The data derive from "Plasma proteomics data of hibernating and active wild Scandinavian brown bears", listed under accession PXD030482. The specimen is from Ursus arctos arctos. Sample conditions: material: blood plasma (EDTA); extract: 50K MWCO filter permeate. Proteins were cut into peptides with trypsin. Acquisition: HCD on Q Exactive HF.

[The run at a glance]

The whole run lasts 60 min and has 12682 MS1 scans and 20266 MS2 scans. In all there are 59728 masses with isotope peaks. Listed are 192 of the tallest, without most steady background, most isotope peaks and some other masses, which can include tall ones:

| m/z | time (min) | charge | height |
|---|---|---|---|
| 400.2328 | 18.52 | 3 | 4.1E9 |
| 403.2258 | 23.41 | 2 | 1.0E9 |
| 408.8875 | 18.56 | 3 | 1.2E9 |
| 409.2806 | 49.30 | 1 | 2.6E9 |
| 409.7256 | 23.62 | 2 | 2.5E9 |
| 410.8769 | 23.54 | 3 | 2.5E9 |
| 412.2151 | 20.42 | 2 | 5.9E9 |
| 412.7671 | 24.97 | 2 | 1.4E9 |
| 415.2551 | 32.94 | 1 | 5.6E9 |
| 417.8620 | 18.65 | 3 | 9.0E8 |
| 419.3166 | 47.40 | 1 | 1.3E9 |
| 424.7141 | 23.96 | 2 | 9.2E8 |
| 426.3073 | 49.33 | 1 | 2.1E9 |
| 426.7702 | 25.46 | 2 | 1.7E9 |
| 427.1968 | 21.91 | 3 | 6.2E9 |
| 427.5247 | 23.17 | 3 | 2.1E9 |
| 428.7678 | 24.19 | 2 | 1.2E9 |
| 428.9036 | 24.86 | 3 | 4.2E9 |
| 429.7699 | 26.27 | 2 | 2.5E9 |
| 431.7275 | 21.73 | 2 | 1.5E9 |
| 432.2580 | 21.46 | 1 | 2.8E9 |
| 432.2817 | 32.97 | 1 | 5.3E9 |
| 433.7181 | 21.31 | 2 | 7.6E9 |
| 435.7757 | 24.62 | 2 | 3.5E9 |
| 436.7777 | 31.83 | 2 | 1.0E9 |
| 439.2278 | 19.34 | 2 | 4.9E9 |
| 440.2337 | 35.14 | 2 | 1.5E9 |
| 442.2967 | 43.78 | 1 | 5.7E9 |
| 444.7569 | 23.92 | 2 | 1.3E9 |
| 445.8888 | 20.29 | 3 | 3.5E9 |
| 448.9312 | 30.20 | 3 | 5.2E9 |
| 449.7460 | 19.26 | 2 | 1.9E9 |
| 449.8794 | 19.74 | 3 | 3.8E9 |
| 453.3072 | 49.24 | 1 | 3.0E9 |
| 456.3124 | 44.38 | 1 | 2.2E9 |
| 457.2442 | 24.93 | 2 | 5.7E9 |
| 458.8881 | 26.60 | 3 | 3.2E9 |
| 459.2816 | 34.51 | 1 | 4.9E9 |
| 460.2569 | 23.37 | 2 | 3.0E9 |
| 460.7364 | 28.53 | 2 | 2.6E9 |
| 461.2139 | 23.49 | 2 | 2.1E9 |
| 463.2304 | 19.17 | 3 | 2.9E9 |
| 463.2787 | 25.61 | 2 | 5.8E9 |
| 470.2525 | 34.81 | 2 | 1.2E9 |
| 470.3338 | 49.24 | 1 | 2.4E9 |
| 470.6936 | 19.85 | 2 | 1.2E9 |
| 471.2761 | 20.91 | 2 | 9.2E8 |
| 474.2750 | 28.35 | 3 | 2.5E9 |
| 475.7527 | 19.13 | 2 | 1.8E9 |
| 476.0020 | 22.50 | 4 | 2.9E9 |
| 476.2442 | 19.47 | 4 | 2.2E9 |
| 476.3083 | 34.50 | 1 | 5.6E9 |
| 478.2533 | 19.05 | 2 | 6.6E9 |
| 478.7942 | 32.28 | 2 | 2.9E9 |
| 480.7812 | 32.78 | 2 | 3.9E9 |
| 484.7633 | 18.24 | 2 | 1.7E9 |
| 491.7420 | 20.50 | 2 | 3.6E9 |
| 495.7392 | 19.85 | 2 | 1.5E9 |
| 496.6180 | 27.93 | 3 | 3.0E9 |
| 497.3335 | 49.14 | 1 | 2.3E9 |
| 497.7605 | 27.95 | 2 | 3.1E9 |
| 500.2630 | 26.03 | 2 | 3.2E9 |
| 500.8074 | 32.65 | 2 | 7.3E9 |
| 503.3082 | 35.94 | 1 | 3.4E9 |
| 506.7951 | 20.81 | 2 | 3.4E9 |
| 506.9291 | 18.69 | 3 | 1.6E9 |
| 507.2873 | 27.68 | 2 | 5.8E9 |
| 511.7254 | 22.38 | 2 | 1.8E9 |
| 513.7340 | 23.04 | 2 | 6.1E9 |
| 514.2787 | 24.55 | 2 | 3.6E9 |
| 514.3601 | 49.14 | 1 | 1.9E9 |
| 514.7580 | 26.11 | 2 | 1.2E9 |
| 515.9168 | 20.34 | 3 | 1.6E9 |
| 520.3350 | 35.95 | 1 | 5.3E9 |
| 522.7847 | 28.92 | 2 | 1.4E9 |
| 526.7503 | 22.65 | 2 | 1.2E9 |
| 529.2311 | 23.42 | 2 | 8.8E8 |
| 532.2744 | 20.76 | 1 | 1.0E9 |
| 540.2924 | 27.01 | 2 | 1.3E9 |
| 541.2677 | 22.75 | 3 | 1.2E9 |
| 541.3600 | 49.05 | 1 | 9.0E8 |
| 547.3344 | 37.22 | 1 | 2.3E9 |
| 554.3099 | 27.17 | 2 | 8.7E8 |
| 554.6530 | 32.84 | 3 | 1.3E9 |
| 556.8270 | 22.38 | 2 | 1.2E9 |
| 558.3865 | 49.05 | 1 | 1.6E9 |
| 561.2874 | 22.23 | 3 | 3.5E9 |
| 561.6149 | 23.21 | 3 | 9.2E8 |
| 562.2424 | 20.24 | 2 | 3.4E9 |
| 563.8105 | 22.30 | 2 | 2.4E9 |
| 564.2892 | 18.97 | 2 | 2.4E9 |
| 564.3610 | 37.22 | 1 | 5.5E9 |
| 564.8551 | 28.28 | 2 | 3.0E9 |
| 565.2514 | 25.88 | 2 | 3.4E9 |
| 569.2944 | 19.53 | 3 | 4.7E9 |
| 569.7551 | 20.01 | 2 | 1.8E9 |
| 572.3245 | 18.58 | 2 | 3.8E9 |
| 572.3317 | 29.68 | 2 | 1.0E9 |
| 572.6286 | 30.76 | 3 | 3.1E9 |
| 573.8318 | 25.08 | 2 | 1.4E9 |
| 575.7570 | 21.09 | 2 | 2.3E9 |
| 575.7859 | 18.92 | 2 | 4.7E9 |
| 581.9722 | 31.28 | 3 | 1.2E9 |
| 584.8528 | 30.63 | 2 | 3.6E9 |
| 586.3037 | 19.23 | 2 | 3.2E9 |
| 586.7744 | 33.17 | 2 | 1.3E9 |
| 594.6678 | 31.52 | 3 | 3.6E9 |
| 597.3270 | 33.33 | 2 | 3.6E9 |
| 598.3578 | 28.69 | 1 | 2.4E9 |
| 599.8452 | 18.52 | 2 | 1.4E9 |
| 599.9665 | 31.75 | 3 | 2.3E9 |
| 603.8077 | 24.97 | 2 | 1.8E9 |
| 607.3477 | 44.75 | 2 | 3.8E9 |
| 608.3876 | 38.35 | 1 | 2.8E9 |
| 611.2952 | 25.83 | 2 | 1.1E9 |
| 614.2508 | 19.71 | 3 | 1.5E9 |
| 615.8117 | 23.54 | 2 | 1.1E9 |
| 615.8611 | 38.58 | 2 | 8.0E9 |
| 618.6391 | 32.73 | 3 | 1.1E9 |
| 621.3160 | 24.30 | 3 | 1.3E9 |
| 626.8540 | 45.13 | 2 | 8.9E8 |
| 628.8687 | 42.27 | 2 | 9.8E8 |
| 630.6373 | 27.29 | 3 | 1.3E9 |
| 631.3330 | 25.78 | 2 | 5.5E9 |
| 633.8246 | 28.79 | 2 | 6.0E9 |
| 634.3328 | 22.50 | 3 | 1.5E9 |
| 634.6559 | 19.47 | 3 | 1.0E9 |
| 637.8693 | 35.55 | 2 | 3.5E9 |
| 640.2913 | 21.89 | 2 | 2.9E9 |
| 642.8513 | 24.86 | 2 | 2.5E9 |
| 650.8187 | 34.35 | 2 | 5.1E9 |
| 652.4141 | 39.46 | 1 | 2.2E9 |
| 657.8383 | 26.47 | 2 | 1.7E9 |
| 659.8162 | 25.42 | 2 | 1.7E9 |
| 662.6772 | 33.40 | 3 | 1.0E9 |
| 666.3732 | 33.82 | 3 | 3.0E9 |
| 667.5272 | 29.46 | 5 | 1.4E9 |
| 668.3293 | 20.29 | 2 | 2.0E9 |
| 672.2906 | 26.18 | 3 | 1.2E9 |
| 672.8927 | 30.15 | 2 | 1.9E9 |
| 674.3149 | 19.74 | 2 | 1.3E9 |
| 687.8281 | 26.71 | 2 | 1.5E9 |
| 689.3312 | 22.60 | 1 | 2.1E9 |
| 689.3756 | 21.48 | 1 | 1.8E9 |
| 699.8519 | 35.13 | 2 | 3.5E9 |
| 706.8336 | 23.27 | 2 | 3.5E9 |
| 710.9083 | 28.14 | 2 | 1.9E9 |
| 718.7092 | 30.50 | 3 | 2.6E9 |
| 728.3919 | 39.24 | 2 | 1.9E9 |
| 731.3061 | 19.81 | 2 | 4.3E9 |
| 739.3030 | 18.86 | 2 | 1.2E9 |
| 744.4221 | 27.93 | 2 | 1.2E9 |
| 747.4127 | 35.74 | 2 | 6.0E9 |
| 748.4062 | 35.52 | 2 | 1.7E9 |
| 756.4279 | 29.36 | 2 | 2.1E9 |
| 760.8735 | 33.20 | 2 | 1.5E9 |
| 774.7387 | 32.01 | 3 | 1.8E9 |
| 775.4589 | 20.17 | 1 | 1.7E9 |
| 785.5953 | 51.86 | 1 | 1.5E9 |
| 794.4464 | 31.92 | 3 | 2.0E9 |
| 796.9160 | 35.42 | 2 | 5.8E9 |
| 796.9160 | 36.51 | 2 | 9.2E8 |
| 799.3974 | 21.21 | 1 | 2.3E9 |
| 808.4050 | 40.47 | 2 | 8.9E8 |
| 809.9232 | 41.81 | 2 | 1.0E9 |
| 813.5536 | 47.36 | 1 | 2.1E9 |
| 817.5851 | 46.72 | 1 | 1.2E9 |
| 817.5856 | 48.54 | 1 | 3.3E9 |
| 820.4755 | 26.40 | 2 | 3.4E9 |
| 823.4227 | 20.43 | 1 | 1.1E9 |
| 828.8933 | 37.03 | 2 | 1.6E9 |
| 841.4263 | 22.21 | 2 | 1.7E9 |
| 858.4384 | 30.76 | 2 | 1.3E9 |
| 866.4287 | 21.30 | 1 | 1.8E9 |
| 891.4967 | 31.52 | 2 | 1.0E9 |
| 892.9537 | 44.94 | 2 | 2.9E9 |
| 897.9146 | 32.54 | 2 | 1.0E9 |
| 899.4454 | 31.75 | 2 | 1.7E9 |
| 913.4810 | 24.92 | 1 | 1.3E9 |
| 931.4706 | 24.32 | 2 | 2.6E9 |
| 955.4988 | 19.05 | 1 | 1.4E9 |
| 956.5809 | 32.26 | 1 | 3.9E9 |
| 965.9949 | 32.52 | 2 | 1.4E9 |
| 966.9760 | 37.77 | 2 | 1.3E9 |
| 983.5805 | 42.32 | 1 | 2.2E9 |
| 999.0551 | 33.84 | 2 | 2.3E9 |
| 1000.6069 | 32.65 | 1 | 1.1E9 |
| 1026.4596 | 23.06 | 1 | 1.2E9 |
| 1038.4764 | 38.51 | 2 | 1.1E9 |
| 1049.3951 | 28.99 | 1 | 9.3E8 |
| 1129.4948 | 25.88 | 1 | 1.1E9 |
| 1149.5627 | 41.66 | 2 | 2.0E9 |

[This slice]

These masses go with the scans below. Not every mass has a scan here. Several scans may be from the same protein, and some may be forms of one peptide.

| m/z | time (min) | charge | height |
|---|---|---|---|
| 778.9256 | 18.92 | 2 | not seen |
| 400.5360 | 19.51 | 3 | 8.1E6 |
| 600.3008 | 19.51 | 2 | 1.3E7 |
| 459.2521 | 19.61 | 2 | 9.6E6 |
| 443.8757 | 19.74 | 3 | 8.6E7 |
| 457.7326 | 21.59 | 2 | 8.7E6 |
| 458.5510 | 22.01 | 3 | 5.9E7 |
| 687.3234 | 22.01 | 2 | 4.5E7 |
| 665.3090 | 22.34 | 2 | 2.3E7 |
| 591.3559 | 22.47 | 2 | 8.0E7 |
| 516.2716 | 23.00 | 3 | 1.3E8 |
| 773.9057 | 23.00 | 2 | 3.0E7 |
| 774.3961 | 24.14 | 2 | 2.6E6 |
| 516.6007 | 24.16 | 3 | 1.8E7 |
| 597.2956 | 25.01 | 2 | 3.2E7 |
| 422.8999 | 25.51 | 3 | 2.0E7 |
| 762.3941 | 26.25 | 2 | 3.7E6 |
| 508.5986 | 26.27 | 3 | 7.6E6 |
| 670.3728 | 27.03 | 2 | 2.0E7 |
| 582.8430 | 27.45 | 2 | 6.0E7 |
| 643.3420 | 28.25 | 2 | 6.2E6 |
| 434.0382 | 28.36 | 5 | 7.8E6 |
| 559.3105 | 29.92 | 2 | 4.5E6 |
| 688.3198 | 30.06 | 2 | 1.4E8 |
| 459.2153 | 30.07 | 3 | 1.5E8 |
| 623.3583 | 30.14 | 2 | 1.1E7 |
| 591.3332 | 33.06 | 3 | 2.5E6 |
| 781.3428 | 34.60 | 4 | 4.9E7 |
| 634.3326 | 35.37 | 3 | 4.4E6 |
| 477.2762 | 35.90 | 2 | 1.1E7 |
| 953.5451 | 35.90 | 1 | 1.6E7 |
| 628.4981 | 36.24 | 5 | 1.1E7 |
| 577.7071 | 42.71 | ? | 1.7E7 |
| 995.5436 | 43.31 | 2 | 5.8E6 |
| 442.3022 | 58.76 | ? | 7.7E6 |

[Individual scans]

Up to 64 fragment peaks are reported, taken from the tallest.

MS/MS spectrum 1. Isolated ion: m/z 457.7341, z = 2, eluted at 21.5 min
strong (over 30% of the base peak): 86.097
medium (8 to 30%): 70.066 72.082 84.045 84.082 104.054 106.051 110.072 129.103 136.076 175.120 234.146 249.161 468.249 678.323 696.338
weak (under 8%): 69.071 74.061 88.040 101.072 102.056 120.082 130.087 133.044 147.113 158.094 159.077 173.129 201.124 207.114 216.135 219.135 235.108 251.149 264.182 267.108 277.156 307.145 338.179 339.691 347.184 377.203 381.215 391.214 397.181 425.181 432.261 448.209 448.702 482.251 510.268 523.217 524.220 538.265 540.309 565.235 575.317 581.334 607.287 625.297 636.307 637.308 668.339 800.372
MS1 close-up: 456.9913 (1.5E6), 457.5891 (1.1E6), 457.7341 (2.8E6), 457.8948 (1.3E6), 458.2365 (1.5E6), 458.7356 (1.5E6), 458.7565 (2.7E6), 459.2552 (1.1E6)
First choice: ASEHLSALS
Match probability: 0.99
From: Apolipoprotein A-I (APOA1, A0A452S0P0, Ursus americanus)
Annotation: 86.097 imm(L/I), 106.051 y1, 110.072 imm(H), 678.323 b7-H2O, 696.338 b7, 84.045 imm(E-H2O), 201.124 y2-H2O, 538.265 b5, 625.297 b6, 607.287 b6-H2O, 425.181 b4, 102.056 imm(E), 88.040 y1-H2O, 510.268 a5, 219.135 y2, 668.339 a7, 251.149 int HL, 159.077 b2, 377.203 y4, 267.108 int EH

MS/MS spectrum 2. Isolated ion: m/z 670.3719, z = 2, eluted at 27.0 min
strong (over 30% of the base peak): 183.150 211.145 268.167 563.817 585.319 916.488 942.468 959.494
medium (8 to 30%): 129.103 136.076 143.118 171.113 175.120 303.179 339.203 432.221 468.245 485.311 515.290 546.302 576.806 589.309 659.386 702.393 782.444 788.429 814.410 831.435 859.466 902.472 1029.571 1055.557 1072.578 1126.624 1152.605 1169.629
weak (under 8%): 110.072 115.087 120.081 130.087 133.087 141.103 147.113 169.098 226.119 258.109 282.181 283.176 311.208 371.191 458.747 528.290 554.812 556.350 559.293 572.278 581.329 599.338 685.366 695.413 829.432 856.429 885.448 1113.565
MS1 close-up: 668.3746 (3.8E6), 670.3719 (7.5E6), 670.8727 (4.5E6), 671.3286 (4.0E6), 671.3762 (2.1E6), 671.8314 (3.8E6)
First choice: VAPLGAELR(cit)EGAR
Match probability: 0.90
From: Apolipoprotein A-I (APOA1, A0A452S0P0, Ursus americanus)
Annotation: 183.150 int PL-CO, 959.494 y9, 942.468 y9-NH3, 211.145 int PL, 268.167 b3, 585.319 y11++, 1072.578 y10, 576.806 y11-NH3++, 432.221 y4, 702.393 y6, 831.435 y7, 303.179 y3, 143.118 a2, 339.203 int APLG, 171.113 b2, 902.472 y8, 1055.557 y10-NH3, 589.309 y5, 175.120 y1, 1169.629 y11, 814.410 y7-NH3, 468.245 int PLGAE, 1152.605 y11-NH3, 885.448 y8-NH3, 685.366 y6-NH3, 169.098 int AP, 581.329 int PLGAEL, 572.278 y5-NH3, 141.103 int AP-CO, 371.191 int LGAE, 282.181 int APL, 258.109 int GAE

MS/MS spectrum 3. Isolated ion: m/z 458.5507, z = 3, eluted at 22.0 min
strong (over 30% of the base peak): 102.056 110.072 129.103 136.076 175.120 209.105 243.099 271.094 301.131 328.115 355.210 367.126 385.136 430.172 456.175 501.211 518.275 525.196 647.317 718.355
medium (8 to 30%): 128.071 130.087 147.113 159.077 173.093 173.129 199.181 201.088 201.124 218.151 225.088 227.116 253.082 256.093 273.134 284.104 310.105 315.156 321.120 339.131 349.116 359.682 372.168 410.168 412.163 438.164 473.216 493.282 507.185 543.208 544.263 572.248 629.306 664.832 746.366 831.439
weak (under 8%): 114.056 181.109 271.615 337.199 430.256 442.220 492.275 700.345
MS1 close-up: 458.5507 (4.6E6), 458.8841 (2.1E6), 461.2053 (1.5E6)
First choice: (+26)-EDGGASLAEYHAK
Match probability: 0.90
From: Apolipoprotein A-I (APOA1, A0A452S0P0, Ursus americanus)
Annotation: 385.136 b4, 718.355 y6, 110.072 imm(H), 525.196 b6-H2O, 518.275 y4, 456.175 b5, 367.126 b4-H2O, 271.094 b2, 355.210 y3, 647.317 y5, 136.076 imm(Y), 501.211 int AEYH, 301.131 int YH, 243.099 a2, 430.172 int EYH, 328.115 b3, 209.105 int HA, 129.103 y1-H2O, 102.056 imm(E), 412.163 int EYH-H2O, 543.208 b6, 218.151 y2, 310.105 b3-H2O, 372.168 int YHA, 438.164 b5-H2O, 629.306 y5-H2O, 173.093 int AE-CO, 128.071 a1, 147.113 y1, 315.156 y5-H2O++, 273.134 int YH-CO, 159.077 int AS, 201.088 int AE, 253.082 b2-H2O, 831.439 y7, 130.087 y1-NH3, 359.682 y6++, 201.124 y2-NH3, 700.345 y6-H2O, 337.199 y3-H2O, 181.109 int HA-CO

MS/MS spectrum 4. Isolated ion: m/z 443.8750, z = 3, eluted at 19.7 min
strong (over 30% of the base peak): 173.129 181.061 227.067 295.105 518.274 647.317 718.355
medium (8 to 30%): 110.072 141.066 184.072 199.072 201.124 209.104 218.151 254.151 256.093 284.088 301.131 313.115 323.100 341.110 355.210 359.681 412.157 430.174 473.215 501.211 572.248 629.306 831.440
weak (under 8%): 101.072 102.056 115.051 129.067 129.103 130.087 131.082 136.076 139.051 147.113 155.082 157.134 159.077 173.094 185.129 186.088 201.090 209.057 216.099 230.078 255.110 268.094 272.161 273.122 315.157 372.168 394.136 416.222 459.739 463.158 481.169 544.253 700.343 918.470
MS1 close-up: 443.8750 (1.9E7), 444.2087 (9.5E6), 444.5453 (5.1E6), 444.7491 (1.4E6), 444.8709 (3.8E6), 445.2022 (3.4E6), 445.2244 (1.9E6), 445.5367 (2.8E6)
Compared with scan 3, this peptide measures about 44.03 Da lighter. The peaks in common include that scan's y1, y2, y3, y4, y5, y6, y6++ and y7. Moved by the same mass: that scan's b2 to 227.067, b3 to 284.088, b4 to 341.110.
First choice: ED(-h2o)GGASLAEYHAK
Match probability: 0.65
Could also be: E(-h2o)DGGASLAEYHAK, probability 0.20
These differ only in where the modification sits.
From: Apolipoprotein A-I (APOA1, A0A452S0P0, Ursus americanus)
Annotation (best match): 718.355 y6, 227.067 b2, 647.317 y5, 518.274 y4, 341.110 b4, 355.210 y3, 501.211 int AEYH, 201.124 y2-NH3, 110.072 imm(H), 323.100 b4-H2O, 284.088 b3, 199.072 a2, 301.131 int YH, 218.151 y2, 831.440 y7, 209.104 int HA, 430.174 int EYH, 359.681 y6++, 254.151 int ASL-H2O, 256.093 a3, 629.306 y5-H2O, 313.115 a4, 141.066 int AS-H2O, 918.470 y8, 372.168 int YHA, 159.077 int AS, 416.222 y7++, 186.088 int GGA, 209.057 b2-H2O, 481.169 b6-H2O, 115.051 int GG, 157.134 int LA-CO, 147.113 y1, 101.072 int GA-CO, 129.067 int GA, 173.094 int AE-CO, 216.099 int GAS, 102.056 a1, 459.739 y8++, 315.157 y5-H2O++, 185.129 int LA, 136.076 imm(Y), 201.090 int AE, 700.343 y6-H2O, 129.103 y1-H2O, 272.161 int ASL, 131.082 int AS-CO, 130.087 y1-NH3, 273.122 int GGAS, 394.136 b5-H2O

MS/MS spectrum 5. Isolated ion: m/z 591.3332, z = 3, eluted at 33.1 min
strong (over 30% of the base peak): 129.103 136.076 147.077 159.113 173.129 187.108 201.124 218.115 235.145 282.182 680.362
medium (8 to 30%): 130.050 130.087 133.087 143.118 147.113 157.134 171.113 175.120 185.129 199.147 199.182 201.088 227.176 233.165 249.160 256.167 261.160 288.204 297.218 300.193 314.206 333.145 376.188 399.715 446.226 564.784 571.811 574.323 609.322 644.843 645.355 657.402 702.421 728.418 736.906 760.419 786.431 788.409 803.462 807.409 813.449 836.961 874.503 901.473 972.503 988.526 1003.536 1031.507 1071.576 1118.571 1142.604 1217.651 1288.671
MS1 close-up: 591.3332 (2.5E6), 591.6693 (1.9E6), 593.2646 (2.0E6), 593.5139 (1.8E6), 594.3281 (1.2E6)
First choice: VSLLAAVDEATKKLN(deam)AQ
Match probability: 0.98
From: Apolipoprotein A-I (APOA1, A0A452S0P0, Ursus americanus)
Annotation: 201.124 int SL, 173.129 int SL-CO, 680.362 y13++, 282.182 b3-H2O, 147.077 y1, 218.115 y2, 159.113 a2, 187.108 b2, 1118.571 y10, 199.182 int LL-CO, 574.323 y5, 256.167 int LAA, 227.176 int LL, 874.503 y8, 736.906 y14++, 644.843 y12++, 786.431 y7-NH3, 803.462 y7, 185.129 int LA, 314.206 int SLL, 609.322 y11++, 143.118 int AV-CO, 1217.651 y11, 130.050 y1-NH3, 300.193 b3, 157.134 int LA-CO, 333.145 y3, 836.961 y16++, 702.421 y6, 171.113 int AV, 1288.671 y12, 1003.536 y9, 201.088 y2-NH3, 446.226 y4

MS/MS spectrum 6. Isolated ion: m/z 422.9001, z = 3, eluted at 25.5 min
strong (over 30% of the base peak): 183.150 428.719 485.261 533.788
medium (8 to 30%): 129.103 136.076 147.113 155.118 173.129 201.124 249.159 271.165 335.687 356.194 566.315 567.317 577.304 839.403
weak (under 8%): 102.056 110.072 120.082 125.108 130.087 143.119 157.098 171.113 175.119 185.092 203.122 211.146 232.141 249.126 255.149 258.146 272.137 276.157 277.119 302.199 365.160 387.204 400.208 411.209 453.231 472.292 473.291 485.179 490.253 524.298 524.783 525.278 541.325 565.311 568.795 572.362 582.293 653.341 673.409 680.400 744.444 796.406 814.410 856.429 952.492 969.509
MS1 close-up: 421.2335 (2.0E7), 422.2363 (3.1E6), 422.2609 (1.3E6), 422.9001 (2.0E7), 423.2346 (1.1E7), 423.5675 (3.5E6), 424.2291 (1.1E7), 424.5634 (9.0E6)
First choice: LSPLGEELRD(-h2o)R
Match probability: 0.90
From: Apolipoprotein A-I (APOA1, A0A452S0P0, Ursus americanus)
Annotation: 485.261 y8++, 533.788 y9++, 428.719 y7++, 183.150 int PL-CO, 173.129 a2, 356.194 y9+++, 577.304 y10++, 271.165 y4++, 839.403 y7-NH3, 201.124 b2, 335.687 y5++, 952.492 y8-NH3, 211.146 int PL, 175.119 y1, 856.429 y7, 525.278 y9-NH3++, 171.113 int LG, 143.119 int LG-CO, 272.137 y2, 524.783 y9-H2O++, 653.341 y5-NH3, 157.098 int SP-CO, 524.298 y4-NH3, 411.209 y3-NH3, 102.056 imm(E), 969.509 y8, 400.208 y6++, 541.325 y4, 185.092 int SP, 568.795 y10-NH3++

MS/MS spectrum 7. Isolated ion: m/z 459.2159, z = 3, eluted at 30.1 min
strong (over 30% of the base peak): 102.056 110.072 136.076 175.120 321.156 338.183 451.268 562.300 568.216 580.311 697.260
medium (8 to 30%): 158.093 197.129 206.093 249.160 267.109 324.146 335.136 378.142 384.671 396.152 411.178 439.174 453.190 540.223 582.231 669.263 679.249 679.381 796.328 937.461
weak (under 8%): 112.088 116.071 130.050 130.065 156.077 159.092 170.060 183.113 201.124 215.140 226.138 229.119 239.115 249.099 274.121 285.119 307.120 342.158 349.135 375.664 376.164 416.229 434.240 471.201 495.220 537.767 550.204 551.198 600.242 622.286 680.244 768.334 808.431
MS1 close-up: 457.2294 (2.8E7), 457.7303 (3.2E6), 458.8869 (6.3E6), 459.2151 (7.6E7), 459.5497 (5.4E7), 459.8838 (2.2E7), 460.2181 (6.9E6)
First choice: N(deam)WHEEVELYR
Match probability: 0.98
From: Apolipoprotein A-I (APOA1, A0A452S0P0, Ursus americanus)
Annotation: 451.268 y3, 580.311 y4, 338.183 y2, 175.120 y1, 697.260 b5, 136.076 imm(Y), 562.300 y4-H2O, 102.056 imm(E), 110.072 imm(H), 568.216 b4, 321.156 y2-NH3, 324.146 int WH, 439.174 b3, 267.109 int HE, 396.152 int HEE, 378.142 int HEE-H2O, 453.190 int WHE, 582.231 int WHEE, 158.093 y1-NH3, 796.328 b6, 669.263 a5, 679.381 y5, 411.178 a3, 937.461 y7, 679.249 b5-H2O, 540.223 a4, 159.092 imm(W), 550.204 b4-H2O, 249.099 int HE-H2O, 274.121 a2, 537.767 y8++, 201.124 int EV-CO, 434.240 y3-NH3, 495.220 int HEEV, 349.135 b5++, 239.115 int HE-CO, 229.119 int EV, 768.334 a6, 226.138 y3++, 112.088 imm(R-NH3)

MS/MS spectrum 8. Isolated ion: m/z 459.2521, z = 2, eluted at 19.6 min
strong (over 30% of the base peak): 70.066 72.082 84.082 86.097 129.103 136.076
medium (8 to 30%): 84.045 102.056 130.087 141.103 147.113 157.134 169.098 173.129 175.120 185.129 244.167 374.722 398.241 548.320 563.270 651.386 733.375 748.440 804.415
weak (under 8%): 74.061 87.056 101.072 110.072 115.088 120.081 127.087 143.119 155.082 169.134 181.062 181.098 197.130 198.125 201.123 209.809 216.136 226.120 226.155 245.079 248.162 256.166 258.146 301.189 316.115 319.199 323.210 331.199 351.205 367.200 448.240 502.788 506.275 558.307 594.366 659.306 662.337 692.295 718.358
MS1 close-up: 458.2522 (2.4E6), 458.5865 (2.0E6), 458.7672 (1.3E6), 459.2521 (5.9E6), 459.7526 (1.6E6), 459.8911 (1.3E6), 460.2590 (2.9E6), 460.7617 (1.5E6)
First choice: LAAVDEATK
Match probability: 0.99
From: Apolipoprotein A-I (APOA1, A0A452S0P0, Ursus americanus)
Annotation: 86.097 imm(L/I), 129.103 y1-H2O, 72.082 imm(V), 84.082 imm(K-NH3), 157.134 a2, 185.129 b2, 733.375 y7, 84.045 imm(E-H2O), 147.113 y1, 130.087 y1-NH3, 563.270 y5, 102.056 imm(E), 804.415 y8, 74.061 imm(T), 319.199 y3, 448.240 y4, 662.337 y6, 248.162 y2, 316.115 int DEA, 256.166 b3, 301.189 y3-H2O

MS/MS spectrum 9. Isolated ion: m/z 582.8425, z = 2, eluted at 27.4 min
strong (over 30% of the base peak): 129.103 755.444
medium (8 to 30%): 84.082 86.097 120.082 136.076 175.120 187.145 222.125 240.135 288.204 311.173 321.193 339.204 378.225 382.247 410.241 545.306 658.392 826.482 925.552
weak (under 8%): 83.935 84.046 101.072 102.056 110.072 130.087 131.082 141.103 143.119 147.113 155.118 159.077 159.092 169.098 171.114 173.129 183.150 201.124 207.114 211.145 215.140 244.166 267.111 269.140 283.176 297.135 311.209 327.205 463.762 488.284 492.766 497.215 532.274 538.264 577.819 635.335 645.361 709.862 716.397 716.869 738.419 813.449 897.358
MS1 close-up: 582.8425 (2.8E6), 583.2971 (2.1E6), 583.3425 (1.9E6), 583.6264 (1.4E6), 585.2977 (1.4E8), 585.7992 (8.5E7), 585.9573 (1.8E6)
First choice: (pyro)-QKVAPLGAELR
Match probability: 0.99
From: Apolipoprotein A-I (APOA1, A0A452S0P0, Ursus americanus)
Annotation: 755.444 y7, 86.097 imm(L/I), 288.204 y2, 826.482 y8, 240.135 b2, 321.193 b3-H2O, 410.241 b4, 339.204 b3, 545.306 y5, 84.082 imm(K-NH3), 175.120 y1, 378.225 y7++, 382.247 a4, 925.552 y9, 658.392 y6, 222.125 b2-H2O, 169.098 int AP, 141.103 int AP-CO, 183.150 int PL-CO, 311.209 a3, 84.046 a1, 102.056 imm(E), 738.419 y7-NH3, 101.072 imm(Q), 171.114 int VA, 143.119 int VA-CO, 488.284 y4, 211.145 int PL

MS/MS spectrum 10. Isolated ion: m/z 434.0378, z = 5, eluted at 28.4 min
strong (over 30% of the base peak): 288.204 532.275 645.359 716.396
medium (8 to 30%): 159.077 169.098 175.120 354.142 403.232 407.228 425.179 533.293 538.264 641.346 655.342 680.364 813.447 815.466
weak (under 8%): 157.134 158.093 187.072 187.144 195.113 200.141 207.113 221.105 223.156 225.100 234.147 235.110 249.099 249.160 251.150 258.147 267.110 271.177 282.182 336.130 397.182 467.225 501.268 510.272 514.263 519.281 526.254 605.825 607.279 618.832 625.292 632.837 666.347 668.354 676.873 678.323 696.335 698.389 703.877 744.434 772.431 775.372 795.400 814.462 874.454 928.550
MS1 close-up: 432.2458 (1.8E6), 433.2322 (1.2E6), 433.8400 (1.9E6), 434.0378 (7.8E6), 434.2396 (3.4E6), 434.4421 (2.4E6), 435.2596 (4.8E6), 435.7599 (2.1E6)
First choice: ASEHLSALSEKAKPALEDLR with an M+1 precursor
Match probability: 0.99
From: Apolipoprotein A-I (APOA1, A0A452S0P0, Ursus americanus)
Annotation: 288.204 y2, 645.359 y5, 532.275 y4, 716.396 y6, 175.120 y1, 403.232 y3, 169.098 int PA, 407.228 y7++, 354.142 int SEH, 813.447 y7, 538.264 b5, 159.077 b2, 425.179 b4, 514.263 y4-H2O, 249.099 int EH-H2O, 251.150 int HL, 696.335 b7, 271.177 y2-NH3, 223.156 int HL-CO, 267.110 int EH, 336.130 int SEH-H2O, 607.279 b6-H2O, 625.292 b6, 158.093 y1-NH3, 467.225 int SEHL, 282.182 int PAL, 678.323 b7-H2O, 397.182 a4, 698.389 y6-H2O, 510.272 a5, 668.354 b13-NH3++, 258.147 int EK, 200.141 int KA, 814.462 y15++, 526.254 int PALED

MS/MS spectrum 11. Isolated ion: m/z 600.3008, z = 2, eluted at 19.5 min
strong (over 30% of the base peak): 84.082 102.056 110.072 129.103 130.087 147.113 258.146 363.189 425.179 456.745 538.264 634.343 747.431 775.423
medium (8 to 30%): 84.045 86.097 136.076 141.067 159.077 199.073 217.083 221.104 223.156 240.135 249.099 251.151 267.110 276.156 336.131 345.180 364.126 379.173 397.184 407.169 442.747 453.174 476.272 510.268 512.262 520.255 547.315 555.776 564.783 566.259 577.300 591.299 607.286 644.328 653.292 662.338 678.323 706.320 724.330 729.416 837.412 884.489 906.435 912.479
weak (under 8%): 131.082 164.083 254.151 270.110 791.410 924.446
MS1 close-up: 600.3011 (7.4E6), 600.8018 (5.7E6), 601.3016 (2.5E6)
Compared with scan 1, the neutral mass is about 285.13 Da heavier. Recurring here: scan 1's b2, b4 and b5. Shifted by that mass: that scan's y4 to 662.338 (y6 here).
First choice: ASEHLS(fo)ALSEK
Match probability: 0.90
From: Apolipoprotein A-I (APOA1, A0A452S0P0, Ursus americanus)
Annotation: 129.103 y1-H2O, 110.072 imm(H), 147.113 y1, 84.082 imm(K-NH3), 130.087 y1-NH3, 363.189 y3, 102.056 imm(E), 425.179 b4, 456.745 y8++, 258.146 y2-H2O, 775.423 y7, 538.264 b5, 86.097 imm(L/I), 724.330 b7, 662.338 y6, 276.156 y2, 267.110 int EH, 251.151 int HL, 653.292 b6, 837.412 b8, 84.045 imm(E-H2O), 249.099 int EH-H2O, 407.169 b4-H2O, 912.479 y8, 906.435 b9-H2O, 397.184 a4, 476.272 y4, 706.320 b7-H2O, 547.315 y5, 223.156 int HL-CO, 555.776 y10-H2O++, 564.783 y10++, 159.077 b2, 644.328 y6-H2O, 141.067 b2-H2O, 591.299 precursor-H2O++, 510.268 a5, 217.083 int SE, 520.255 b5-H2O, 199.073 int SE-H2O, 345.180 y3-H2O, 512.262 y9-H2O++, 131.082 a2, 924.446 b9, 270.110 b3-H2O

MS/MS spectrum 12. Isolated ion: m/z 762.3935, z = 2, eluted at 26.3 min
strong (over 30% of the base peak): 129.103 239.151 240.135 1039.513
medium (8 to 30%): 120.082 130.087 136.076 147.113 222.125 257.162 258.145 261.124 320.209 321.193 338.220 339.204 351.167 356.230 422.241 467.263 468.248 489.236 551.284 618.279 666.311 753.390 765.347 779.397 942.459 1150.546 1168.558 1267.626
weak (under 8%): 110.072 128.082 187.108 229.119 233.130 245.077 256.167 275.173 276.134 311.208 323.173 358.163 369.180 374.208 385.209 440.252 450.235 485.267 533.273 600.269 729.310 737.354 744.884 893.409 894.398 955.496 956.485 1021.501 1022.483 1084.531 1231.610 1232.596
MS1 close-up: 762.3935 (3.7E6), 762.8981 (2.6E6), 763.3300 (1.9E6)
First choice: QKVQ(deam)PYLDEFQK
Match probability: 0.99
From: Apolipoprotein A-I (APOA1, A0A452S0P0, Ursus americanus)
Annotation: 1039.513 y8, 129.103 y1-H2O, 239.151 b2-H2O, 240.135 b2-NH3, 1267.626 y10, 356.230 b3, 339.204 b3-NH3, 551.284 y4, 422.241 y3, 1168.558 y9, 753.390 precursor-H2O++, 666.311 y5, 1150.546 y9-H2O, 467.263 b4-H2O, 468.248 b4-NH3, 779.397 y6, 489.236 int VQ(deam)PY, 257.162 b2, 258.145 y2-NH3, 120.082 imm(F), 147.113 y1, 618.279 int PYLDE, 942.459 y7, 765.347 int PYLDEF, 338.220 b3-H2O, 130.087 y1-NH3, 136.076 imm(Y), 261.124 int PY, 1022.483 y8-NH3, 275.173 y2, 1231.610 b10-H2O, 276.134 int FQ, 374.208 int PYL, 955.496 b8-H2O, 533.273 y4-H2O, 233.130 int PY-CO, 1084.531 b9-H2O, 1021.501 y8-H2O, 1232.596 b10-NH3, 229.119 int VQ(deam), 245.077 int DE, 358.163 int LDE

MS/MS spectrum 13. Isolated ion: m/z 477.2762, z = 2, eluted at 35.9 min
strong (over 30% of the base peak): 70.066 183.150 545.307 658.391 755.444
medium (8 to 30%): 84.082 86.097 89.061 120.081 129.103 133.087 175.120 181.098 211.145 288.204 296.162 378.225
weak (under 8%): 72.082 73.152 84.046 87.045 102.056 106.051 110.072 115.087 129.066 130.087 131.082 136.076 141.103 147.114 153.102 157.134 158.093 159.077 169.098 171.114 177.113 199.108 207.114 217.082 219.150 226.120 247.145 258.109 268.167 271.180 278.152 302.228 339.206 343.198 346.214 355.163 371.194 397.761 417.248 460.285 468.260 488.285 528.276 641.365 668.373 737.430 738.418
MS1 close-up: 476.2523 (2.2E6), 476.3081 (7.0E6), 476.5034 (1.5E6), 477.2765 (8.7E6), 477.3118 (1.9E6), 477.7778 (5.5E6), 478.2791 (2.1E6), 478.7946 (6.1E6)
Relative to scan 9, this peptide measures about 211.13 Da lighter. Shared peaks include scan 9's y1, y2, y4, y5, y6, y7 and y7++. Shifted by that mass: that scan's b4 to 199.108 (b2 here).
First choice: (fo)-VAPLGAELR
Match probability: 0.85
From: Apolipoprotein A-I (APOA1, A0A452S0P0, Ursus americanus)
Annotation: 545.307 y5, 70.066 imm(P), 658.391 y6, 183.150 int PL-CO, 755.444 y7, 378.225 y7++, 288.204 y2, 86.097 imm(L/I), 211.145 int PL, 181.098 b2-H2O, 175.120 y1, 296.162 b3, 488.285 y4, 268.167 a3, 199.108 b2, 72.082 imm(V), 417.248 y3, 258.109 int GAE, 271.180 y2-NH3, 528.276 y5-NH3, 158.093 y1-NH3, 84.046 imm(E-H2O), 102.056 imm(E), 339.206 int APLG, 371.194 int LGAE, 141.103 int AP-CO, 738.418 y7-NH3, 171.114 a2, 169.098 int AP, 278.152 b3-H2O, 737.430 y7-H2O, 129.066 int GA, 641.365 y6-NH3

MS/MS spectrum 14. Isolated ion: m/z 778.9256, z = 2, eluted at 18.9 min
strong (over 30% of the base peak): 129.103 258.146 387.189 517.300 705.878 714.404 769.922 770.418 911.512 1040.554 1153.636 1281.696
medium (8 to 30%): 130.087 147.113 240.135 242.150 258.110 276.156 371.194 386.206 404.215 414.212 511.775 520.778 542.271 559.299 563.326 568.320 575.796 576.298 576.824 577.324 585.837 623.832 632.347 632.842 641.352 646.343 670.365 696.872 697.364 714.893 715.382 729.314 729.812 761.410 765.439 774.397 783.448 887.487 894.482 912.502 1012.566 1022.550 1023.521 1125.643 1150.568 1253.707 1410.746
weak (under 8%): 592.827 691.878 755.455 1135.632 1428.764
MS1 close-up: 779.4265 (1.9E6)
First choice: EGARQKLQELQEK
Match probability: 0.99
From: Apolipoprotein A-I (APOA1, A0A452S0P0, Ursus americanus)
Annotation: 770.418 precursor-NH3++, 769.922 precursor-H2O++, 1040.554 b9, 1153.636 b10, 714.404 y12++, 705.878 b12++, 387.189 y3-NH3, 517.300 y4, 258.146 y2-H2O, 1281.696 b11, 911.512 b8, 129.103 y1-H2O, 276.156 y2, 386.206 y3-H2O, 1125.643 a10, 641.352 b11++, 404.215 y3, 670.365 b6, 258.110 b3, 783.448 b7, 147.113 y1, 646.343 y5, 242.150 int LQ, 632.842 b11-NH3++, 696.872 b12-H2O++, 887.487 y7, 371.194 int LQE, 632.347 b11-H2O++, 414.212 b4, 1410.746 b12, 130.087 y1-NH3, 697.364 b12-NH3++, 577.324 b10++, 765.439 b7-H2O, 511.775 b9-H2O++, 542.271 b5, 1022.550 b9-H2O, 774.397 y6, 1253.707 a11, 568.320 b10-H2O++, 894.482 b8-NH3, 520.778 b9++, 1023.521 b9-NH3, 755.455 a7, 1135.632 b10-H2O

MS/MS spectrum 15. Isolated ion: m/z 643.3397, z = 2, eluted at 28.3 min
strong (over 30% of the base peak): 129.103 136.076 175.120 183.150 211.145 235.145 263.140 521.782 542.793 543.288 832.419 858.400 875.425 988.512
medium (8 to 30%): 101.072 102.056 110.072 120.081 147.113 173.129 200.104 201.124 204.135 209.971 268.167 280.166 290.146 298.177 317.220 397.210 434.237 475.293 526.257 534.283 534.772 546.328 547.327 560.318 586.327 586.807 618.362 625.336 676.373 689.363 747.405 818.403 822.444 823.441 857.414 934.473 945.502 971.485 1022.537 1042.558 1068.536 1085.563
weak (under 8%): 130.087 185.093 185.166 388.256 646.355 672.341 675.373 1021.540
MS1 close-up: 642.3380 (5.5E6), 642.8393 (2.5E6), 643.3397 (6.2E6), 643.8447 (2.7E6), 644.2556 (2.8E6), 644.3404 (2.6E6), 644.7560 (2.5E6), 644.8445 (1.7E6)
Relative to scan 6, this peptide measures about 18.99 Da heavier. The peaks in common include that scan's b2 and y1. Shifted by that mass, divided by the ion's charge: that scan's y4 to 560.318, y7 to 875.425, y8 to 988.512, y9++ to 543.288, y10++ to 586.807.
First choice: LSPLGEELR(cit)DR
Match probability: 0.90
From: Apolipoprotein A-I (APOA1, A0A452S0P0, Ursus americanus)
Annotation: 875.425 y7, 543.288 y9++, 175.120 y1, 858.400 y7-NH3, 988.512 y8, 534.772 y9-NH3++, 173.129 a2, 201.124 b2, 689.363 y5, 971.485 y8-NH3, 268.167 int PLG, 560.318 y4, 1085.563 y9, 280.166 b3-H2O, 290.146 y2, 1068.536 y9-NH3, 857.414 y7-H2O, 397.210 int PLGE, 818.403 y6, 586.807 y10++, 526.257 int PLGEE, 534.283 y9-H2O++, 298.177 b3, 102.056 imm(E), 672.341 y5-NH3

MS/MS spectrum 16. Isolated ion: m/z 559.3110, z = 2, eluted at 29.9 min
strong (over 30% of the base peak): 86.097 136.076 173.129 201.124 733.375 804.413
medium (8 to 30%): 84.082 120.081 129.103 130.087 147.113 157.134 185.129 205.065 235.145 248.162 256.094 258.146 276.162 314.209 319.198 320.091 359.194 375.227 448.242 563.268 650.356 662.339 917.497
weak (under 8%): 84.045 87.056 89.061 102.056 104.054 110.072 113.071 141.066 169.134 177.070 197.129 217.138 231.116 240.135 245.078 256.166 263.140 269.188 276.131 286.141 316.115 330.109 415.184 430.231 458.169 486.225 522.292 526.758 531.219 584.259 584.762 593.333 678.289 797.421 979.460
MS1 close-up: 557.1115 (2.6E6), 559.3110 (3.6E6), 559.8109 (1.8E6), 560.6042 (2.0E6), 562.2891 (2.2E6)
Relative to scan 8, this peptide measures about 200.12 Da heavier. Shared peaks include scan 8's y1, y2, y3, y4, y5, y6, y7 and y8.
First choice: SLLAAVDEATK
Match probability: 0.99
From: Apolipoprotein A-I (APOA1, A0A452S0P0, Ursus americanus)
Annotation: 173.129 a2, 86.097 imm(L/I), 201.124 b2, 804.413 y8, 733.375 y7, 129.103 y1-H2O, 147.113 y1, 84.082 imm(K-NH3), 917.497 y9, 314.209 b3, 662.339 y6, 130.087 y1-NH3, 563.268 y5, 448.242 y4, 185.129 int LA, 157.134 int LA-CO, 319.198 y3, 248.162 y2, 316.115 int DEA, 102.056 imm(E), 84.045 imm(E-H2O), 256.166 int LAA, 415.184 int AVDE, 430.231 y4-H2O, 286.141 int AVD, 245.078 int DE

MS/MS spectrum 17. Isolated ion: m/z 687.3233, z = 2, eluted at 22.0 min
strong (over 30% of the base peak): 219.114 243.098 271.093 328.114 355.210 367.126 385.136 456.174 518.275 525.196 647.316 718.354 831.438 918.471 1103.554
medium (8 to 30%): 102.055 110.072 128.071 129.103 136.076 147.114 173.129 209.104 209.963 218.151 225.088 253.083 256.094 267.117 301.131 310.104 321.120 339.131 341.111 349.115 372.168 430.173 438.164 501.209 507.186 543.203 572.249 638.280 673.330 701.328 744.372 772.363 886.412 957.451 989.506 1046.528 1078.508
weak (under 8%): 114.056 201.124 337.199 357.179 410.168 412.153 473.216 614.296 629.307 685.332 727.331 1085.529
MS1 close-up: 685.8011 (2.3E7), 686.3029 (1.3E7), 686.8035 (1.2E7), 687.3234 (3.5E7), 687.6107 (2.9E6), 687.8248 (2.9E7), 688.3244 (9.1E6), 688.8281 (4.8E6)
The same neutral mass as scan 3, at another charge and at about the same time. The peaks in common include scan 3's b6, y1, y2, y3, y4, y5, y6 and y7.
First choice: (+26)-EDGGASLAEYHAK
Match probability: 0.90
From: Apolipoprotein A-I (APOA1, A0A452S0P0, Ursus americanus)
Annotation: 918.471 y8, 385.136 b4, 243.098 a2, 718.354 y6, 271.093 b2, 367.126 b4-H2O, 1103.554 y11, 355.210 y3, 831.438 y7, 518.275 y4, 525.196 b6-H2O, 328.114 b3, 647.316 y5, 456.174 b5, 989.506 y9, 310.104 b3-H2O, 209.104 int HA, 110.072 imm(H), 136.076 imm(Y), 218.151 y2, 438.164 b5-H2O, 1046.528 y10, 128.071 a1, 543.203 b6, 102.055 imm(E), 701.328 y6-NH3, 501.209 int AEYH, 301.131 int YH, 638.280 b7-H2O, 253.083 b2-H2O, 129.103 y1-H2O, 147.114 y1, 430.173 int EYH, 372.168 int YHA, 337.199 y3-H2O, 727.331 b8, 629.307 y5-H2O, 201.124 y2-NH3

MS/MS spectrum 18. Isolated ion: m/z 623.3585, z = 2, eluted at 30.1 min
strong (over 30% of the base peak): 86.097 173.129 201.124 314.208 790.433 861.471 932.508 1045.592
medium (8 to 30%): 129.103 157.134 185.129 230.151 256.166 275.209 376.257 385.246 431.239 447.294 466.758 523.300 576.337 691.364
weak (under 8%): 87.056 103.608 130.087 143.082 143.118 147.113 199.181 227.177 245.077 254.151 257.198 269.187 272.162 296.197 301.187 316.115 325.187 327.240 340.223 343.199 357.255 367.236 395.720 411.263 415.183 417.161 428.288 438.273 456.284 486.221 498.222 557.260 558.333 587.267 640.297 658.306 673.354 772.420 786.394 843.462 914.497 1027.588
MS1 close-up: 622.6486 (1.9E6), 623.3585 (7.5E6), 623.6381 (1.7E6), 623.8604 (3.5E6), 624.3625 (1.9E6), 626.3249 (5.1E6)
Relative to scan 16, this peptide measures about 128.10 Da heavier. The peaks in common include that scan's b2, b3 and y1. Moved by the same mass: that scan's y2 to 376.257 (y3 here), y3 to 447.294 (y4 here), y4 to 576.337 (y5 here), y5 to 691.364 (y6 here), y6 to 790.433 (y7 here).
First choice: SLLAAVDEATKK
Match probability: 0.99
From: Apolipoprotein A-I (APOA1, A0A452S0P0, Ursus americanus)
Annotation: 173.129 a2, 201.124 b2, 932.508 y9, 861.471 y8, 86.097 imm(L/I), 314.208 b3, 790.433 y7, 1045.592 y10, 691.364 y6, 576.337 y5, 185.129 int LA, 129.103 y1-H2O, 157.134 int LA-CO, 523.300 y10++, 466.758 y9++, 376.257 y3, 385.246 b4, 447.294 y4, 230.151 int TK, 256.166 int LAA, 275.209 y2, 431.239 y8++, 147.113 y1, 456.284 b5, 316.115 int DEA, 914.497 y9-H2O, 367.236 b4-H2O, 438.273 b5-H2O, 415.183 int AVDE, 843.462 y8-H2O, 417.161 int DEAT, 130.087 y1-NH3, 296.197 b3-H2O, 199.181 int LL-CO, 428.288 a5, 227.177 int LL, 395.720 y7++, 673.354 y6-H2O, 257.198 y2-H2O, 245.077 int DE, 1027.588 y10-H2O, 772.420 y7-H2O, 301.187 int ATK, 143.082 int AA

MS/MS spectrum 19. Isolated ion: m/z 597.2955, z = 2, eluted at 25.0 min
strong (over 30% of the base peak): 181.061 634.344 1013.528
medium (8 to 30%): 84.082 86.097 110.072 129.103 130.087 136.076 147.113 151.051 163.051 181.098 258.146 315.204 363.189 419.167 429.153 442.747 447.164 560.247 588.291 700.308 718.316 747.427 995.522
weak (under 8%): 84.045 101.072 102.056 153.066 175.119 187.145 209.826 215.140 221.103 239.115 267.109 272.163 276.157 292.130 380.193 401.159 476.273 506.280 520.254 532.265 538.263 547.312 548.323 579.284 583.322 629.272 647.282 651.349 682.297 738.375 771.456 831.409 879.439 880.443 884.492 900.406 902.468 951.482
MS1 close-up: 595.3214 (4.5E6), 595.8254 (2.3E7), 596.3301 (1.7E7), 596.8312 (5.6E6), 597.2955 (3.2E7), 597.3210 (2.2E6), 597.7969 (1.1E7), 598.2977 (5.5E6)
First choice: not identified

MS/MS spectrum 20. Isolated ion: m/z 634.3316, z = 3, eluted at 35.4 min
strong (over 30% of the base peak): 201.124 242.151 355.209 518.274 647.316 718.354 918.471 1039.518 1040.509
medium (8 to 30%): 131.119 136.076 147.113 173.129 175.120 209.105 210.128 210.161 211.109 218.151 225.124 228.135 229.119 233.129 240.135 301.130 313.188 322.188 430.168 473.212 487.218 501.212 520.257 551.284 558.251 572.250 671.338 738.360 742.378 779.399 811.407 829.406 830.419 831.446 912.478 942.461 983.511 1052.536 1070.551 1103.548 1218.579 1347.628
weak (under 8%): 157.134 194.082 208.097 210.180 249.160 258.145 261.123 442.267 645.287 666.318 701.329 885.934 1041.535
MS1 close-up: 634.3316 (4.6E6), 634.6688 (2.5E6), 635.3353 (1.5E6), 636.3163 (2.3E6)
Against scan 17, this peptide measures about 527.34 Da heavier. Shared peaks include that scan's y2, y3, y4, y5, y6, y7, y8 and y11. Shifted by that mass: scan 17's b4 to 912.478 (b9 here), b5 to 983.511 (b10 here), b6 to 1070.551 (b11 here).
First choice: LQALKEDGGASLAEYHAK
Match probability: 0.99
From: Apolipoprotein A-I (APOA1, A0A452S0P0, Ursus americanus)
Annotation: 718.354 y6, 242.151 b2, 518.274 y4, 201.124 y2-NH3, 647.316 y5, 355.209 y3, 918.471 y8, 313.188 b3, 831.446 y7, 501.212 int AEYH, 225.124 b2-NH3, 136.076 imm(Y), 147.113 y1, 1347.628 y13, 209.105 int HA, 830.419 y16++, 1052.536 b11-H2O, 1070.551 b11, 1103.548 y11, 738.360 y14++, 218.151 y2, 1218.579 y12, 301.130 int YH, 912.478 b9, 983.511 b10, 240.135 int KE-H2O, 442.267 int ALKE, 885.934 y17-NH3++, 701.329 y6-NH3, 258.145 int KE

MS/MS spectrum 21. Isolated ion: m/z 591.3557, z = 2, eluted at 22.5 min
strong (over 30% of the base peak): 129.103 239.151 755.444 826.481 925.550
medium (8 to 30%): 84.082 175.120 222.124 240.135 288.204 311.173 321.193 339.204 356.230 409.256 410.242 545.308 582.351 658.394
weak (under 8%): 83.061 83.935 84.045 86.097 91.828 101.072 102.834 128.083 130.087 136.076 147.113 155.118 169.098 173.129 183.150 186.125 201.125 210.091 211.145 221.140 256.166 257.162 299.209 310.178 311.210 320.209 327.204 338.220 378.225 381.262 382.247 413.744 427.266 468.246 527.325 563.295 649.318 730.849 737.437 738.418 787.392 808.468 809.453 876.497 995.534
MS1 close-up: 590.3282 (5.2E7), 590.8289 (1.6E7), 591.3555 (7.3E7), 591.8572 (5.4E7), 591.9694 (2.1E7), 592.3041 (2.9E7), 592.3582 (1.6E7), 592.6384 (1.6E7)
Relative to scan 9, this peptide measures about 17.03 Da heavier. The peaks in common include scan 9's y1, y2, y5, y6, y7, y7++, y8 and y9. Moved by the same mass: scan 9's b2 to 257.162, b3 to 356.230, b4 to 427.266.
First choice: QKVAPLGAELR
Match probability: 0.99
From: Apolipoprotein A-I (APOA1, A0A452S0P0, Ursus americanus)
Annotation: 755.444 y7, 826.481 y8, 925.550 y9, 239.151 b2-H2O, 240.135 b2-NH3, 582.351 precursor-H2O++, 84.082 imm(K-NH3), 288.204 y2, 356.230 b3, 410.242 b4-NH3, 339.204 b3-NH3, 545.308 y5, 409.256 b4-H2O, 175.120 y1, 658.394 y6, 378.225 y7++, 338.220 b3-H2O, 86.097 imm(L/I), 738.418 y7-NH3, 257.162 b2, 101.072 a1, 427.266 b4, 183.150 int PL-CO, 527.325 y10++, 468.246 int PLGAE, 809.453 y8-NH3, 299.209 int KVA, 876.497 b9-H2O, 737.437 y7-H2O, 84.045 imm(E-H2O), 808.468 y8-H2O, 413.744 y8++, 211.145 int PL, 169.098 int AP

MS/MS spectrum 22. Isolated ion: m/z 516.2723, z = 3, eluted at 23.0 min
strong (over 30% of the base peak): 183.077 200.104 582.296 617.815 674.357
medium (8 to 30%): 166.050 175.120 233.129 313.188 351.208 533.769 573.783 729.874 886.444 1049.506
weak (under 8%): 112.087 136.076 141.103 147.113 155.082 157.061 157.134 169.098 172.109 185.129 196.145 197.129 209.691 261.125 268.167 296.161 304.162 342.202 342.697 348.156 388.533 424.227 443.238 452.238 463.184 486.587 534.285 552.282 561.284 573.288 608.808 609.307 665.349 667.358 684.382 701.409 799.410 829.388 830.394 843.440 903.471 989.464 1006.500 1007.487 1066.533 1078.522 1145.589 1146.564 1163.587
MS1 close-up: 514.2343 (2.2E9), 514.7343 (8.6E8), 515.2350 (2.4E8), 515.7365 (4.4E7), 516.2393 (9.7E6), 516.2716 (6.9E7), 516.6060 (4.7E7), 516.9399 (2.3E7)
First choice: AQLAPYSDQLRER
Match probability: 0.99
From: Apolipoprotein A-I (APOA1, A0A452S0P0, Ursus americanus)
Annotation: 582.296 y9++, 200.104 b2, 617.815 y10++, 674.357 y11++, 183.077 b2-NH3, 351.208 y5++, 175.120 y1, 313.188 b3, 233.129 int PY-CO, 573.783 y9-NH3++, 886.444 y7-NH3, 1049.506 y8-NH3, 729.874 y12-NH3++, 533.769 y8++, 701.409 y5, 136.076 imm(Y), 261.125 int PY, 452.238 y7++, 463.184 int PYSD, 684.382 y5-NH3, 157.134 int LA-CO, 296.161 b3-NH3, 573.288 y9-H2O++, 903.471 y7, 609.307 y10-NH3++, 1146.564 y9-NH3, 304.162 y2, 608.808 y10-H2O++, 342.697 y5-NH3++, 172.109 a2, 169.098 int AP, 342.202 y5-H2O++, 185.129 int LA, 1066.533 y8, 348.156 int PYS, 665.349 y11-H2O++, 799.410 y6-NH3, 1163.587 y9, 112.087 imm(R-NH3), 141.103 int AP-CO, 443.238 y3-NH3

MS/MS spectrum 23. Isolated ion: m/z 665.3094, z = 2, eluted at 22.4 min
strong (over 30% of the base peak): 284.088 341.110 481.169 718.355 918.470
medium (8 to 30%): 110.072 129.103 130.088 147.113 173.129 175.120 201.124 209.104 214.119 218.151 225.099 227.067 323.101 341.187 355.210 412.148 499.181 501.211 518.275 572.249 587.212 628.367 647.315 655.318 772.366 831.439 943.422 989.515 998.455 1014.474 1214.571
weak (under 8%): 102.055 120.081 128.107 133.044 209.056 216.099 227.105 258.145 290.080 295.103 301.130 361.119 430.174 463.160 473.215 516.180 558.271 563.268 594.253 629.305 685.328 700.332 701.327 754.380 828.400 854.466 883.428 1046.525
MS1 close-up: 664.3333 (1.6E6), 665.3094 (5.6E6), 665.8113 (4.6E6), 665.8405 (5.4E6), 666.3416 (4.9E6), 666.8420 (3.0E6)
Compared with scan 3, this peptide measures about 44.03 Da lighter. The peaks in common include scan 3's y1, y2, y3, y4, y5, y6 and y7. Moved by the same mass: that scan's b2 to 227.067, b3 to 284.088, b4 to 341.110, b5 to 412.148, b6 to 499.181.
First choice: ED(-h2o)GGASLAEYHAK
Match probability: 0.65
Could also be: E(-h2o)DGGASLAEYHAK, probability 0.20
These differ only in where the modification sits.
From: Apolipoprotein A-I (APOA1, A0A452S0P0, Ursus americanus)
Annotation (best match): 341.110 b4, 718.355 y6, 284.088 b3, 918.470 y8, 481.169 b6-H2O, 412.148 b5, 831.439 y7, 355.210 y3, 201.124 y2-NH3, 518.275 y4, 647.315 y5, 129.103 y1-H2O, 110.072 imm(H), 227.067 b2, 323.101 b4-H2O, 499.181 b6, 147.113 y1, 501.211 int AEYH, 218.151 y2, 130.088 y1-NH3, 209.104 int HA, 989.515 y9, 701.327 y6-NH3, 102.055 a1, 301.130 int YH, 209.056 b2-H2O, 594.253 b7-H2O, 1046.525 y10, 430.174 int EYH, 629.305 y5-H2O, 216.099 int GAS

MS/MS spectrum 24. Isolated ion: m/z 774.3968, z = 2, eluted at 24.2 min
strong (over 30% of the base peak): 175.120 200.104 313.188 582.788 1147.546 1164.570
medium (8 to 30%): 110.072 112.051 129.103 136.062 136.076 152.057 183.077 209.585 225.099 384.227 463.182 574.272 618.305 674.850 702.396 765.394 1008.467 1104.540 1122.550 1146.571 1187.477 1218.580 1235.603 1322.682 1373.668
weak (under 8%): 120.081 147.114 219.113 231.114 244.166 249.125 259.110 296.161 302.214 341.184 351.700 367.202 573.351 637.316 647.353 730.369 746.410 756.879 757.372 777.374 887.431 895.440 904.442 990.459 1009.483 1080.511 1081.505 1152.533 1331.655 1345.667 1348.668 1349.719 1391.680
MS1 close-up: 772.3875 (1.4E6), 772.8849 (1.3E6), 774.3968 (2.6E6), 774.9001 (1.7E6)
Against scan 22, the neutral mass is about 0.98 Da heavier. Shared peaks include that scan's b2, b3 and y1. Shifted by that mass, divided by the ion's charge: that scan's y5 to 702.396, y7 to 904.442, y9 to 1164.570, y9++ to 582.788, y10++ to 618.305.
First choice: AQLAPYSDQ(deam)LRER
Match probability: 0.99
From: Apolipoprotein A-I (APOA1, A0A452S0P0, Ursus americanus)
Annotation: 200.104 b2, 313.188 b3, 1164.570 y9, 1147.546 y9-NH3, 582.788 y9++, 175.120 y1, 618.305 y10++, 702.396 y5, 674.850 y11++, 183.077 b2-NH3, 1146.571 y9-H2O, 765.394 precursor-H2O++, 1218.580 y10-NH3, 463.182 int PYSD, 384.227 b4, 136.076 imm(Y), 574.272 y9-NH3++, 1235.603 y10, 1373.668 b12, 573.351 y4, 730.369 y12-NH3++, 887.431 y7-NH3, 367.202 b4-NH3, 1331.655 y11-NH3, 296.161 b3-NH3, 904.442 y7, 1348.668 y11

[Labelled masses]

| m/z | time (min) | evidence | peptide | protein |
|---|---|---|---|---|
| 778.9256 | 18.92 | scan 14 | EGARQKLQELQEK | APOA1 |
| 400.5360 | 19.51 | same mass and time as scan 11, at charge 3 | ASEHLS(fo)ALSEK | APOA1 |
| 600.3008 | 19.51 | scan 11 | ASEHLS(fo)ALSEK | APOA1 |
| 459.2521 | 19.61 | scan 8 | LAAVDEATK | APOA1 |
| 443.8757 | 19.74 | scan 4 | ED(-h2o)GGASLAEYHAK (site uncertain) | APOA1 |
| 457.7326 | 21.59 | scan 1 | ASEHLSALS | APOA1 |
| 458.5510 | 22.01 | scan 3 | (+26)-EDGGASLAEYHAK | APOA1 |
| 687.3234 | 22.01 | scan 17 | (+26)-EDGGASLAEYHAK | APOA1 |
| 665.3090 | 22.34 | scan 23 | ED(-h2o)GGASLAEYHAK (site uncertain) | APOA1 |
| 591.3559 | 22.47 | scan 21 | QKVAPLGAELR | APOA1 |
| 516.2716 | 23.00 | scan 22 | AQLAPYSDQLRER | APOA1 |
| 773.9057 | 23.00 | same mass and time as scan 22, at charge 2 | AQLAPYSDQLRER | APOA1 |
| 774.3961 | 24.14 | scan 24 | AQLAPYSDQ(deam)LRER | APOA1 |
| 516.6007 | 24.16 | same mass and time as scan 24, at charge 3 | AQLAPYSDQ(deam)LRER | APOA1 |
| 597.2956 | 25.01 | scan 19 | no label | - |
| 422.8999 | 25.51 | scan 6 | LSPLGEELRD(-h2o)R | APOA1 |
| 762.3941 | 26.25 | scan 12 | QKVQ(deam)PYLDEFQK | APOA1 |
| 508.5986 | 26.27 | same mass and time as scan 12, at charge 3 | QKVQ(deam)PYLDEFQK | APOA1 |
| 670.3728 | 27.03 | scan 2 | VAPLGAELR(cit)EGAR | APOA1 |
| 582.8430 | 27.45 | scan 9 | (pyro)-QKVAPLGAELR | APOA1 |
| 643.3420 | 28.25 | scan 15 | LSPLGEELR(cit)DR | APOA1 |
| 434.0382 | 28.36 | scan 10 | ASEHLSALSEKAKPALEDLR with an M+1 precursor | APOA1 |
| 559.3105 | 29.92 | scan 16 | SLLAAVDEATK | APOA1 |
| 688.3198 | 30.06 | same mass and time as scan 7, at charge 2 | N(deam)WHEEVELYR | APOA1 |
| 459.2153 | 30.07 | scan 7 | N(deam)WHEEVELYR | APOA1 |
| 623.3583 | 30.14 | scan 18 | SLLAAVDEATKK | APOA1 |
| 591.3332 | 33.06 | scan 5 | VSLLAAVDEATKKLN(deam)AQ | APOA1 |
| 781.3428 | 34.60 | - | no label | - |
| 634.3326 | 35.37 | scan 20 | LQALKEDGGASLAEYHAK | APOA1 |
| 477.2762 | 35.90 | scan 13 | (fo)-VAPLGAELR | APOA1 |
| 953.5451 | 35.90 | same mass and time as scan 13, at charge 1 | (fo)-VAPLGAELR | APOA1 |
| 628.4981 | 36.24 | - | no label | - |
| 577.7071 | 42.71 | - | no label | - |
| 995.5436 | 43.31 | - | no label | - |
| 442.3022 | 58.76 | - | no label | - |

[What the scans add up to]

- Scans 1, 2, 3, 4, 5, 6, 7, 8, 9, 10, 11, 12, 13, 14, 15, 16, 17, 18, 20, 21, 22, 23 and 24: 17 peptides of Apolipoprotein A-I (APOA1, A0A452S0P0, Ursus americanus). These scans cover residues 118-174, 184-196, 201-238 and 250-266 of its 266 residues.